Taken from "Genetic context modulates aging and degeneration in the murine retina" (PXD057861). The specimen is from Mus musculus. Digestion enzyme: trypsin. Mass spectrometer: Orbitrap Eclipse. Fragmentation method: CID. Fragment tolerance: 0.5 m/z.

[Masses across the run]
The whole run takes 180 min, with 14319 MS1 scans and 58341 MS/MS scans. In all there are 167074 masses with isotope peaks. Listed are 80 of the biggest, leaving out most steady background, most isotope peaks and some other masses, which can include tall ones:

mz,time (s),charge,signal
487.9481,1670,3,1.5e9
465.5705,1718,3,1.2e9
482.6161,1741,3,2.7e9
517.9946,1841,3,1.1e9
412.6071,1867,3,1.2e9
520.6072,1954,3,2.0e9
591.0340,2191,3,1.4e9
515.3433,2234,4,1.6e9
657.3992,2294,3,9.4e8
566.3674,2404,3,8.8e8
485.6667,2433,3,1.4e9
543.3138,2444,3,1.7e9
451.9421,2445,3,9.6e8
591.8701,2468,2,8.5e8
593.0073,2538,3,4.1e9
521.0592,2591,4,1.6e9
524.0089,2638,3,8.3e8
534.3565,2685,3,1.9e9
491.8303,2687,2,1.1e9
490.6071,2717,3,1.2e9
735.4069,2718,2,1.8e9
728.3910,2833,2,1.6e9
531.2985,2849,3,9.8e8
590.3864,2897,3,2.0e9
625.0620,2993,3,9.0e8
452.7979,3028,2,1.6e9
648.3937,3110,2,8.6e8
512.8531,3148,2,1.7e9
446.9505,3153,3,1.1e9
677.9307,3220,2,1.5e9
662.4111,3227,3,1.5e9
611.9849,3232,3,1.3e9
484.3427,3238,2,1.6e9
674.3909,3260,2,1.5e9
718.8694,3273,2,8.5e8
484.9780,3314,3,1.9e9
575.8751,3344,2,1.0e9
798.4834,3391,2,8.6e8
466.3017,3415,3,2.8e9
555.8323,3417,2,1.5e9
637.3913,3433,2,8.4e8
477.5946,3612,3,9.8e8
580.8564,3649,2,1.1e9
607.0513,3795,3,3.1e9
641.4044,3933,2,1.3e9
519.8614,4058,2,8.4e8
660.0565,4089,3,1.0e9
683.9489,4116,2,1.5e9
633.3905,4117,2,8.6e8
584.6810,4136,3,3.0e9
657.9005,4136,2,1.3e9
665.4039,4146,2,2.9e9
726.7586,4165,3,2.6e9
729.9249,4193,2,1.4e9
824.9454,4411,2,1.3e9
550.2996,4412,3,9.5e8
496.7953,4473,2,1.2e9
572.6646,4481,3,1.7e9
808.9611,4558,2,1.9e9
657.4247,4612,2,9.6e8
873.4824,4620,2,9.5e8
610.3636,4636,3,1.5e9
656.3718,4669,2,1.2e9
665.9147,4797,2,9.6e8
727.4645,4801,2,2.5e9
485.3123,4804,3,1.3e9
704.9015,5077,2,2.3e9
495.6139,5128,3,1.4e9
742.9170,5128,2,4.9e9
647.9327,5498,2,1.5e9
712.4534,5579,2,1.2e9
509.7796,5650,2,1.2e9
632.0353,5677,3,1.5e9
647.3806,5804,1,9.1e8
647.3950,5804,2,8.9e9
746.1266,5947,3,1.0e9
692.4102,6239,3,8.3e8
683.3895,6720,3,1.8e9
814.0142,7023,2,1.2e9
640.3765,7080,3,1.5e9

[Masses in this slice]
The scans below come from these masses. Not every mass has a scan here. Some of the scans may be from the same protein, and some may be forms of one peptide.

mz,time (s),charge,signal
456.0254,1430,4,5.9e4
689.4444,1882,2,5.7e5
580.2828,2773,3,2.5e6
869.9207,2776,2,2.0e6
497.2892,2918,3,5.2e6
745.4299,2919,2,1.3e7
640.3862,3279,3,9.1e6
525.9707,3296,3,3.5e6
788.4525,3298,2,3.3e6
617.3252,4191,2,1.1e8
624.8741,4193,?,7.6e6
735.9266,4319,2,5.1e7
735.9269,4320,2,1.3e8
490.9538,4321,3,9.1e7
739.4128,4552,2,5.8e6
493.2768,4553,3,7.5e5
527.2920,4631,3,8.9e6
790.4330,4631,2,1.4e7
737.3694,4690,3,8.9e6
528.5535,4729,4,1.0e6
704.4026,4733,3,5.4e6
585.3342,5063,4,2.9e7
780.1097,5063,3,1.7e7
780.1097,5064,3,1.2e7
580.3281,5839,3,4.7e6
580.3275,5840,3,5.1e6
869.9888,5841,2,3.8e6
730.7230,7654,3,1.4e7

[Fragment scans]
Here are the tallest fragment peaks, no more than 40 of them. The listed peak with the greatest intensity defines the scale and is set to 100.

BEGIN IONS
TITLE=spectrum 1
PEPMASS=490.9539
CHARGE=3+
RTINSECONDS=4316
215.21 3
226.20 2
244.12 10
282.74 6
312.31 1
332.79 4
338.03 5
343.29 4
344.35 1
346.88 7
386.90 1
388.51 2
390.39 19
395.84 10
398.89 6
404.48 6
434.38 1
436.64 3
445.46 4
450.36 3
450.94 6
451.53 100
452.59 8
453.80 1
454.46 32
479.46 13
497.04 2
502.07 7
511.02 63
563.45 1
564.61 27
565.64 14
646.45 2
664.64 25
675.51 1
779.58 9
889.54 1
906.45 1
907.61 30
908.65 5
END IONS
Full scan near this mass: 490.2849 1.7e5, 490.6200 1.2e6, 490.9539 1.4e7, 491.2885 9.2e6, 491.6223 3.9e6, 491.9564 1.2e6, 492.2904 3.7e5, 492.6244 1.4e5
Assigned peaks: 346.88: y3++, 390.39: b4++, 404.48: y4++, 451.53: y1, 452.59: y1 iso1, 502.07: b6-H2O++, 511.02: b6++, 564.61: y2, 664.64: b3, 779.58: b4, 907.61: b5, 908.65: b5 iso1
Top hit: [+304.2071]-MEVDQLK[+304.2071] (0.99)
Source protein: Guanine nucleotide-binding protein G(T) subunit gamma-T1 (Gngt1, Q61012)

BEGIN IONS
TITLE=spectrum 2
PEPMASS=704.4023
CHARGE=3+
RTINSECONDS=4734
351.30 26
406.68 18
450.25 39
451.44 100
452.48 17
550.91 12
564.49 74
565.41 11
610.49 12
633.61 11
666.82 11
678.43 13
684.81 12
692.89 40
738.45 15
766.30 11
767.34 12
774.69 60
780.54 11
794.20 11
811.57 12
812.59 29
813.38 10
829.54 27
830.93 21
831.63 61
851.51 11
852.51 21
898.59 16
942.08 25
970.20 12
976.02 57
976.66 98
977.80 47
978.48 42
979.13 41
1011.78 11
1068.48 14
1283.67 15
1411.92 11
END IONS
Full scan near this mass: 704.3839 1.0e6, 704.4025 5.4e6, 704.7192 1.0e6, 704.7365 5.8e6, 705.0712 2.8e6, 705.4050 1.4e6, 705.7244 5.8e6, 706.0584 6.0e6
Assigned peaks: 351.30: y3++, 451.44: y1, 452.48: y1 iso1, 550.91: y7++, 564.49: y2, 565.41: y2 iso1, 610.49: b3, 678.43: y9-H2O++, 738.45: b4, 774.69: b11++, 811.57: y4-H2O, 812.59: y4-NH3, 829.54: y4, 830.93: b12++, 898.59: b5, 1011.78: b6, 1068.48: b7
Top hit: [+304.2071]-GTFQC[+57.0215]LGTIQHLK[+304.2071] (0.99)
Source protein: Retinal-specific phospholipid-transporting ATPase ABCA4 (Abca4, O35600)

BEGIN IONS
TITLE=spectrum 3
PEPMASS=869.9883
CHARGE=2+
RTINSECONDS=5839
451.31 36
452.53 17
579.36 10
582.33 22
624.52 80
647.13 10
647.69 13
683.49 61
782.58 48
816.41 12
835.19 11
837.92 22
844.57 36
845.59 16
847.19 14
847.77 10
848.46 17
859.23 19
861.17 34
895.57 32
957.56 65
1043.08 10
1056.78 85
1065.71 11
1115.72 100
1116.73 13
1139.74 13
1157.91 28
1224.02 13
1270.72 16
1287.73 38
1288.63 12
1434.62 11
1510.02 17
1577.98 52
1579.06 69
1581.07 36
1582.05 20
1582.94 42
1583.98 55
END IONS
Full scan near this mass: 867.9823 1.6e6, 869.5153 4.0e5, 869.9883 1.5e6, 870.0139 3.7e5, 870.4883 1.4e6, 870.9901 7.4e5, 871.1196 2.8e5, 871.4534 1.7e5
Assigned peaks: 451.31: y1, 582.33: y2, 624.52: b3, 683.49: y3, 782.58: y4, 816.41: a5, 844.57: b5, 845.59: b5 iso1, 861.17: p-H2O++, 895.57: y5, 957.56: b6, 1056.78: b7, 1115.72: y7, 1116.73: y7 iso1, 1139.74: b8-H2O, 1157.91: b8, 1270.72: b9-H2O or y9-NH3, 1287.73: y9
Top hit: [+304.2071]-FGDGYIVTMK[+304.2071] (0.99)
Source protein: Retinal-specific phospholipid-transporting ATPase ABCA4 (Abca4, O35600)

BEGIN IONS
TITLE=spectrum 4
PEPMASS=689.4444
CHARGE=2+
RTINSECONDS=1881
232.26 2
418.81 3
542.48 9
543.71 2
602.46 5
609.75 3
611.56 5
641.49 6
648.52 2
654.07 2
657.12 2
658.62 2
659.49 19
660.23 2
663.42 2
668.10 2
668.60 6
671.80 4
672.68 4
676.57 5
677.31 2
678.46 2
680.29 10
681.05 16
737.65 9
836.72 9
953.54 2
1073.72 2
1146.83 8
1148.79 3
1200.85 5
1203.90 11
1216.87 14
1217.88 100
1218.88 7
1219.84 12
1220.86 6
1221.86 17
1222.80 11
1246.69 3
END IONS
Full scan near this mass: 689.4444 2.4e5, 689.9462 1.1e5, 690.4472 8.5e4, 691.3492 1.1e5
Assigned peaks: 542.48: y5, 602.46: b6++, 641.49: y6, 680.29: p-H2O++, 737.65: b1, 836.72: b2, 1203.90: b6
Top hit: [+304.2071]-K[+304.2071]VPAAQR (0.80)
Source protein: Heterochromatin protein 1-binding protein 3 (Hp1bp3, Q3TEA8), if the peptide is right

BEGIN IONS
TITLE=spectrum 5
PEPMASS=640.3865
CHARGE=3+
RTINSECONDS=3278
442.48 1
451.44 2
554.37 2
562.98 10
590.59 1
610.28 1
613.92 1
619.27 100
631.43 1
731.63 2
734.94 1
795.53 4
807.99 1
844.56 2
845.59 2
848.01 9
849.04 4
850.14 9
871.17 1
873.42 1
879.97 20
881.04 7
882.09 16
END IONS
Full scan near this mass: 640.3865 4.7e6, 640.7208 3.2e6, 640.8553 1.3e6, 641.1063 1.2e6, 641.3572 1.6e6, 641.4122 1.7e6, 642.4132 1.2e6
Assigned peaks: 562.98: y4++, 795.53: b4
Top hit: [+304.2071]-M[+15.9949]EVDQLK[+304.2071]K[+304.2071] (0.90)
Source protein: Guanine nucleotide-binding protein G(T) subunit gamma-T1 (Gngt1, Q61012)

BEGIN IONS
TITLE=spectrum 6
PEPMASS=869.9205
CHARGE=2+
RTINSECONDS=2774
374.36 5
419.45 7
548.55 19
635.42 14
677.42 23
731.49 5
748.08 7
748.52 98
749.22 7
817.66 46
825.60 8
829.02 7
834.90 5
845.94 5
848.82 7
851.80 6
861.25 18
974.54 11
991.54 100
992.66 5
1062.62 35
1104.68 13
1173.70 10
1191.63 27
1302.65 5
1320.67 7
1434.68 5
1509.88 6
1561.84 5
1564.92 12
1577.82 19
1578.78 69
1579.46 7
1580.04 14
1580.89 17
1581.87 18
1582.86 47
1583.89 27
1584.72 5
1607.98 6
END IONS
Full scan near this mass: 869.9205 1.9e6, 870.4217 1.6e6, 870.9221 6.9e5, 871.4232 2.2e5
Assigned peaks: 419.45: b1, 548.55: y5 or b2, 635.42: y6, 677.42: b3, 748.52: y7 or b4, 861.25: p-H2O++, 974.54: b6-NH3 or y9-NH3, 991.54: y9, 992.66: y9 iso1, 1062.62: y10, 1104.68: b7, 1173.70: b8-H2O, 1191.63: y11 or b8, 1302.65: y12-H2O, 1320.67: y12, 1564.92: b12
Top hit: [+304.2071]-NEEAQDLSGGMQR (0.99)
Source protein: Retinal-specific phospholipid-transporting ATPase ABCA4 (Abca4, O35600)

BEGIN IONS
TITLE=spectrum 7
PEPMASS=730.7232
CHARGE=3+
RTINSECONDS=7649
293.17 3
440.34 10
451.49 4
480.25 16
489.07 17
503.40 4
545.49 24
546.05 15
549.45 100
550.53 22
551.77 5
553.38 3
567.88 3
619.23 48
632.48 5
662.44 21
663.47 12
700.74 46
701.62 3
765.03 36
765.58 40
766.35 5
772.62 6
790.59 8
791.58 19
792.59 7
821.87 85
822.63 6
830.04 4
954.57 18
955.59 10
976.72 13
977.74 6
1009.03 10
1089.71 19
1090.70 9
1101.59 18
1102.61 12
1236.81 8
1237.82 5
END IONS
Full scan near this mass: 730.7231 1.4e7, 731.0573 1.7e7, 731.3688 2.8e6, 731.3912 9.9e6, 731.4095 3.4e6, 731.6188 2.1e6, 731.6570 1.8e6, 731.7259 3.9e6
Assigned peaks: 489.07: b6++, 503.40: b2, 545.49: b7++, 549.45: y4, 550.53: y4 iso1, 619.23: b8++, 632.48: b3, 662.44: y5, 700.74: b9++ or y10++, 765.03: b10++, 772.62: b5-H2O, 790.59: b5, 791.58: y6, 792.59: y6 iso1, 821.87: b11++, 954.57: y7, 955.59: y7 iso1, 976.72: b6, 977.74: b6 iso1, 1009.03: b14++, 1089.71: b7, 1090.70: b7 iso1, 1101.59: y8, 1102.61: y8 iso1, 1236.81: b8, 1237.82: b8 iso1
Top hit: [+304.2071]-VVEGTWIFYELPNYR (0.99)
Source protein: Gamma-crystallin S (Crygs, O35486)

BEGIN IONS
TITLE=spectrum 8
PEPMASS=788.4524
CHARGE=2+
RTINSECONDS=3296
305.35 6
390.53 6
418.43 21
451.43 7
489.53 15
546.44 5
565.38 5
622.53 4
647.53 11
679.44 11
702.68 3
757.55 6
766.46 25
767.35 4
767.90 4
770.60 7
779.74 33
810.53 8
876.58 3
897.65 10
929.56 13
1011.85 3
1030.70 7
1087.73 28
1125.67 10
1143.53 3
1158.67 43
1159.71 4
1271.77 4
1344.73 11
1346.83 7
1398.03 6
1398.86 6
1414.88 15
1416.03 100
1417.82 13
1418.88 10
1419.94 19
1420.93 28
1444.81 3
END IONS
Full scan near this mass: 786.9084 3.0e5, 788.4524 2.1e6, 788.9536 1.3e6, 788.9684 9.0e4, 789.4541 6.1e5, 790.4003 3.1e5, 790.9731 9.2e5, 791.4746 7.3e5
Assigned peaks: 390.53: a1, 418.43: b1, 451.43: y1, 489.53: b2, 546.44: b3, 565.38: y2, 622.53: y3, 647.53: b4, 679.44: y4, 766.46: y5, 767.35: y5 iso1, 779.74: p-H2O++, 810.53: b5, 897.65: b6, 929.56: y6, 1030.70: y7, 1087.73: y8, 1125.67: b9, 1158.67: y9, 1159.71: y9 iso1
Top hit: [+304.2071]-LAGTYSGGNK[+304.2071] (0.99)
Source protein: Retinal-specific phospholipid-transporting ATPase ABCA4 (Abca4, O35600)

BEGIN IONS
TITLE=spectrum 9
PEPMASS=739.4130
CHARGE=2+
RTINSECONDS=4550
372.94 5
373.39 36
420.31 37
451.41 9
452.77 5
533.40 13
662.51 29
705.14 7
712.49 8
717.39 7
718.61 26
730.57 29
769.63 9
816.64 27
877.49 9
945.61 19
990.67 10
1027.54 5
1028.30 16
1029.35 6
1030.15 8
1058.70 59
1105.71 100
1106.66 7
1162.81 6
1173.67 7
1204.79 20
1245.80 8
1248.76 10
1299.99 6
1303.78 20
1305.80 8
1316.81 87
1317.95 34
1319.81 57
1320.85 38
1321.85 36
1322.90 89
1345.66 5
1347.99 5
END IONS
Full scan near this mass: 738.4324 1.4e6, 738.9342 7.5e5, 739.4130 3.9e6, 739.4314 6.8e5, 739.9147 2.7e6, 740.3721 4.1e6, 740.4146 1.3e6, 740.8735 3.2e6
Assigned peaks: 373.39: y3, 420.31: b1, 533.40: b2, 662.51: b3, 730.57: p-H2O++, 816.64: y7, 877.49: b5, 945.61: y8, 990.67: b6, 1058.70: y9, 1105.71: b7, 1106.66: b7 iso1, 1204.79: b8, 1303.78: b9
Top hit: [+304.2071]-DIETNLDVVR (0.99)
Source protein: Retinal-specific phospholipid-transporting ATPase ABCA4 (Abca4, O35600)

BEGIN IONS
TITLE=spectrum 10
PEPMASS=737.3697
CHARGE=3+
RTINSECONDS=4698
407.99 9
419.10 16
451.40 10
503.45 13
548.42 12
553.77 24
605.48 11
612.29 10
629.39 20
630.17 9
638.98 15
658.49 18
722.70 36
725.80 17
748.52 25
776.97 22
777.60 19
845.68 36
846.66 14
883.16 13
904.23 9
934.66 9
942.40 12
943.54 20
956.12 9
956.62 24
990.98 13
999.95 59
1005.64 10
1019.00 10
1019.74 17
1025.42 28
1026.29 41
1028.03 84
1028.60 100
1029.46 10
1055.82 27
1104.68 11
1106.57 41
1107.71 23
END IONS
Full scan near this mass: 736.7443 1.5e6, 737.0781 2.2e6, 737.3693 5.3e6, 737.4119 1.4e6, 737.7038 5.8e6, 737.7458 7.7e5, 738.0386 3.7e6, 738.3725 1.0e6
Assigned peaks: 407.99: y7++, 553.77: y9++, 629.39: b4-H2O, 638.98: y11++, 658.49: y6, 748.52: b5, 776.97: b11++, 904.23: y16++, 934.66: b6, 943.54: y8, 956.12: b14++, 999.95: b15++, 1005.64: b7, 1028.03: b16++, 1104.68: b8, 1106.57: y9, 1107.71: y9 iso1
Top hit: [+304.2071]-VEGGTWAVYERPNFSGH (0.99)
Source protein: Gamma-crystallin S (Crygs, O35486)

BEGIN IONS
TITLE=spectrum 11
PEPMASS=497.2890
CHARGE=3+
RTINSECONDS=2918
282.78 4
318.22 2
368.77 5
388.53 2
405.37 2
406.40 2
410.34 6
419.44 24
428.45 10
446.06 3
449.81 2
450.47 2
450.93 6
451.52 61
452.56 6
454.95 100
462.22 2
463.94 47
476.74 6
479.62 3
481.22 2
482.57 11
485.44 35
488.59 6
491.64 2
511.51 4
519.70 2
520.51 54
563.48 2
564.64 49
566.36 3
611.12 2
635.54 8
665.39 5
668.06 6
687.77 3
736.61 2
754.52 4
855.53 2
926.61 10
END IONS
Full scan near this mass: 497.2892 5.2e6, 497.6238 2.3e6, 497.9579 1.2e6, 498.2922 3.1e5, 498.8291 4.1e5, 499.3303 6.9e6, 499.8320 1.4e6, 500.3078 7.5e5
Assigned peaks: 419.44: y5++ or b5-H2O++, 428.45: b5++, 451.52: y1, 452.56: y1 iso1, 454.95: b6-H2O++, 463.94: b6++, 511.51: b7-H2O++, 520.51: b7++, 564.64: y2, 566.36: b2, 635.54: y3, 754.52: b4, 855.53: b5, 926.61: b6
Top hit: [+304.2071]-TC[+57.0215]STTALK[+304.2071] (0.99)
Source protein: Heterochromatin protein 1-binding protein 3 (Hp1bp3, Q3TEA8)

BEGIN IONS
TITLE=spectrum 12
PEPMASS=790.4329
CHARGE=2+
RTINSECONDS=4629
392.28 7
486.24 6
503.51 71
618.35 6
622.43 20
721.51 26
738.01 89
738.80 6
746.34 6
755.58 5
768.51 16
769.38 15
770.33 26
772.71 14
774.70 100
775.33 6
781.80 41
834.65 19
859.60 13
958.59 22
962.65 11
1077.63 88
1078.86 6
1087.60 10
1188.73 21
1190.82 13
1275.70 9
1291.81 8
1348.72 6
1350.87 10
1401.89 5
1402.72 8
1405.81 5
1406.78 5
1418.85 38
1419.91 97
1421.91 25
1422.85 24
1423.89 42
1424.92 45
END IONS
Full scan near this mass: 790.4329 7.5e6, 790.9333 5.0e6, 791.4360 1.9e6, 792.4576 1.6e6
Assigned peaks: 392.28: b1, 486.24: y4-NH3, 503.51: y4, 618.35: y5, 622.43: b3, 721.51: b4, 746.34: y6, 781.80: p-H2O++, 834.65: b5, 859.60: y7, 958.59: y8, 962.65: b6, 1077.63: b7, 1087.60: y9, 1188.73: y10, 1190.82: b8, 1291.81: b9, 1405.81: b10, 1406.78: b10 iso1
Top hit: [+304.2071]-STEVLQDLTNR (0.99)
Source protein: Retinal-specific phospholipid-transporting ATPase ABCA4 (Abca4, O35600)

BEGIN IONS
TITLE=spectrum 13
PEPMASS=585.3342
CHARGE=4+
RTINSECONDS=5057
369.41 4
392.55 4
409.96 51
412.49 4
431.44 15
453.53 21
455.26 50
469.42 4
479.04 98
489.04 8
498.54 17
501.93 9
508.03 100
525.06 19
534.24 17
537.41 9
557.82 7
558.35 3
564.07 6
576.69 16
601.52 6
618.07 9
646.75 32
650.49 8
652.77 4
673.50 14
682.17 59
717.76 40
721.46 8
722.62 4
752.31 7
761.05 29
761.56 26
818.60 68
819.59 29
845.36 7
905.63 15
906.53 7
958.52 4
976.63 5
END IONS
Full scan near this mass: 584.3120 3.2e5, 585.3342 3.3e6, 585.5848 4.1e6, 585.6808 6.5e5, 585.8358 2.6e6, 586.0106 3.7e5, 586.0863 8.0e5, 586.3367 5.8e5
Assigned peaks: 369.41: b1++, 409.96: y7++, 453.53: y8++, 489.04: y9++, 525.06: b4++, 537.41: y4, 618.07: b5++, 646.75: b6++, 650.49: y5, 682.17: b7++, 717.76: b8++, 721.46: y6, 722.62: y6 iso1, 761.05: b9++, 818.60: y7, 819.59: y7 iso1, 845.36: b11++, 905.63: y8, 906.53: y8 iso1, 976.63: y9
Top hit: [+304.2071]-K[+304.2071]PVDWGAASPAIQSFR (0.99)
Source protein: Gamma-crystallin S (Crygs, O35486)

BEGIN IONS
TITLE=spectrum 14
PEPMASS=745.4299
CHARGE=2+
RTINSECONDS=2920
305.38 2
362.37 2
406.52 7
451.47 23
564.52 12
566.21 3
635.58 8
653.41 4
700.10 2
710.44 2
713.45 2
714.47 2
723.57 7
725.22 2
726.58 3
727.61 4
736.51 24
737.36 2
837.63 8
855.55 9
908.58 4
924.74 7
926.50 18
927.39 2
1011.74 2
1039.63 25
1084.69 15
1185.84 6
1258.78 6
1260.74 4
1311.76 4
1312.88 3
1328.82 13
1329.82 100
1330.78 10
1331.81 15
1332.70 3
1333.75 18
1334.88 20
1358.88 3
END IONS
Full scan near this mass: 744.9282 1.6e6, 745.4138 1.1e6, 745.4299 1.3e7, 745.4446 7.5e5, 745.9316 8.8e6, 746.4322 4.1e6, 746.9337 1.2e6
Same neutral mass as scan 11, at another charge and at about the same time. Recurring here: that scan's b5, b6, y1, y2 and y3.
Assigned peaks: 406.52: b1, 451.47: y1, 564.52: y2, 635.58: y3, 653.41: b3, 726.58: a4, 837.63: y5, 855.55: b5, 908.58: b6-H2O, 924.74: y6, 926.50: b6, 927.39: b6 iso1, 1039.63: b7, 1084.69: y7
Top hit: [+304.2071]-TC[+57.0215]STTALK[+304.2071] (0.99)
Source protein: Heterochromatin protein 1-binding protein 3 (Hp1bp3, Q3TEA8)

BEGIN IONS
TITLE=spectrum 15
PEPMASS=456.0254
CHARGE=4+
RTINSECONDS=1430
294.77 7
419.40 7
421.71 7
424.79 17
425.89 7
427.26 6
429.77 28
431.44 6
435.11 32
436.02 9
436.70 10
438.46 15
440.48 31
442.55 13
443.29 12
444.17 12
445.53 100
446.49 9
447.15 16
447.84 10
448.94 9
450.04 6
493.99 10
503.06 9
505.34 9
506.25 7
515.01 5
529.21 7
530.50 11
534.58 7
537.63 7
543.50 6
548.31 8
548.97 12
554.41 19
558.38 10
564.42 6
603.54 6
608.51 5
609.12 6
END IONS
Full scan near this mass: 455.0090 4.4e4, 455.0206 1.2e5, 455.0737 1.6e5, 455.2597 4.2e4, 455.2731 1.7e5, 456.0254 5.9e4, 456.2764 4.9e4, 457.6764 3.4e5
Assigned peaks: none made
Top hit: no confident match

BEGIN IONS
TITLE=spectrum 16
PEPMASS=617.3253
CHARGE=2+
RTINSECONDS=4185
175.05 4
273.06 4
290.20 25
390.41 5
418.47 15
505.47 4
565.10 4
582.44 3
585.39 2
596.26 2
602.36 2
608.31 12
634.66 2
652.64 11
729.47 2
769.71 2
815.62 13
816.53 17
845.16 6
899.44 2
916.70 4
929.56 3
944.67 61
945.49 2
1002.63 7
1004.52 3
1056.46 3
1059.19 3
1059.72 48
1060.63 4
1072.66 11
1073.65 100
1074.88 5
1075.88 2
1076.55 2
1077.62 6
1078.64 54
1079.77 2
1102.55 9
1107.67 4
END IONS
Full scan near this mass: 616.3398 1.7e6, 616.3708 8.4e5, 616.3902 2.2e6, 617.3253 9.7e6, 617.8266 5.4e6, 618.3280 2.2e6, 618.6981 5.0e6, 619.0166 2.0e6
Assigned peaks: 290.20: y2, 390.41: a1, 418.47: b1, 505.47: b2, 582.44: y4, 608.31: p-H2O++, 634.66: b3-H2O, 652.64: b3, 729.47: y5, 815.62: b4, 816.53: y6, 916.70: a5, 944.67: b5, 945.49: b5 iso1, 1059.72: b6, 1060.63: b6 iso1
Top hit: [+304.2071]-ISFYEDR (0.99)
Source protein: Gamma-crystallin S (Crygs, O35486)

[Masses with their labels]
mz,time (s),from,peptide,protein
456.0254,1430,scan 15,unknown,-
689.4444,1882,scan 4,[+304.2071]-K[+304.2071]VPAAQR (uncertain),"Hp1bp3, if the peptide is right"
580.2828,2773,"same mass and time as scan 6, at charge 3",[+304.2071]-NEEAQDLSGGMQR,Abca4
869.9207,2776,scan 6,[+304.2071]-NEEAQDLSGGMQR,Abca4
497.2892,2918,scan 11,[+304.2071]-TC[+57.0215]STTALK[+304.2071],Hp1bp3
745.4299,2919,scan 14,[+304.2071]-TC[+57.0215]STTALK[+304.2071],Hp1bp3
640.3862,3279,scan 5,[+304.2071]-M[+15.9949]EVDQLK[+304.2071]K[+304.2071],Gngt1
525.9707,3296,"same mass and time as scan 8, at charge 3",[+304.2071]-LAGTYSGGNK[+304.2071],Abca4
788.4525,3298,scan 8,[+304.2071]-LAGTYSGGNK[+304.2071],Abca4
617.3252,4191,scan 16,[+304.2071]-ISFYEDR,Crygs
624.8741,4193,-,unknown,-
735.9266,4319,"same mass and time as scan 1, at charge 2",[+304.2071]-MEVDQLK[+304.2071],Gngt1
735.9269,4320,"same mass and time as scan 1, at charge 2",[+304.2071]-MEVDQLK[+304.2071],Gngt1
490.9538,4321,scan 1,[+304.2071]-MEVDQLK[+304.2071],Gngt1
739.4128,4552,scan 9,[+304.2071]-DIETNLDVVR,Abca4
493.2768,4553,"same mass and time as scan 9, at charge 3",[+304.2071]-DIETNLDVVR,Abca4
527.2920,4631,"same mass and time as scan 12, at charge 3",[+304.2071]-STEVLQDLTNR,Abca4
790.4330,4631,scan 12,[+304.2071]-STEVLQDLTNR,Abca4
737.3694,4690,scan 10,[+304.2071]-VEGGTWAVYERPNFSGH,Crygs
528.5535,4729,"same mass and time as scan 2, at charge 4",[+304.2071]-GTFQC[+57.0215]LGTIQHLK[+304.2071],Abca4
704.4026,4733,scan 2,[+304.2071]-GTFQC[+57.0215]LGTIQHLK[+304.2071],Abca4
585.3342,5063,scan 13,[+304.2071]-K[+304.2071]PVDWGAASPAIQSFR,Crygs
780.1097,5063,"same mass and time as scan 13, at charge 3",[+304.2071]-K[+304.2071]PVDWGAASPAIQSFR,Crygs
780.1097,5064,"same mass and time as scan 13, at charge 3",[+304.2071]-K[+304.2071]PVDWGAASPAIQSFR,Crygs
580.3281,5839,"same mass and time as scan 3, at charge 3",[+304.2071]-FGDGYIVTMK[+304.2071],Abca4
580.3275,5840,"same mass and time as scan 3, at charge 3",[+304.2071]-FGDGYIVTMK[+304.2071],Abca4
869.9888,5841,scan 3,[+304.2071]-FGDGYIVTMK[+304.2071],Abca4
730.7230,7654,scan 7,[+304.2071]-VVEGTWIFYELPNYR,Crygs

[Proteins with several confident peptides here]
- Scans 1 and 5: 2 peptides of Guanine nucleotide-binding protein G(T) subunit gamma-T1 (Gngt1, Q61012). These scans cover residues 17-24 of its 74 residues.
- Scans 2, 3, 6, 8, 9 and 12: 6 peptides of Retinal-specific phospholipid-transporting ATPase ABCA4 (Abca4, O35600). These scans cover residues 993-1002, 1056-1068, 1517-1527, 2066-2075, 2145-2157 and 2160-2169 of its 2310 residues.
- Scans 7, 10, 13 and 16: 4 peptides of Gamma-crystallin S (Crygs, O35486). These scans cover residues 8-14, 42-58, 132-146 and 159-174 of its 178 residues.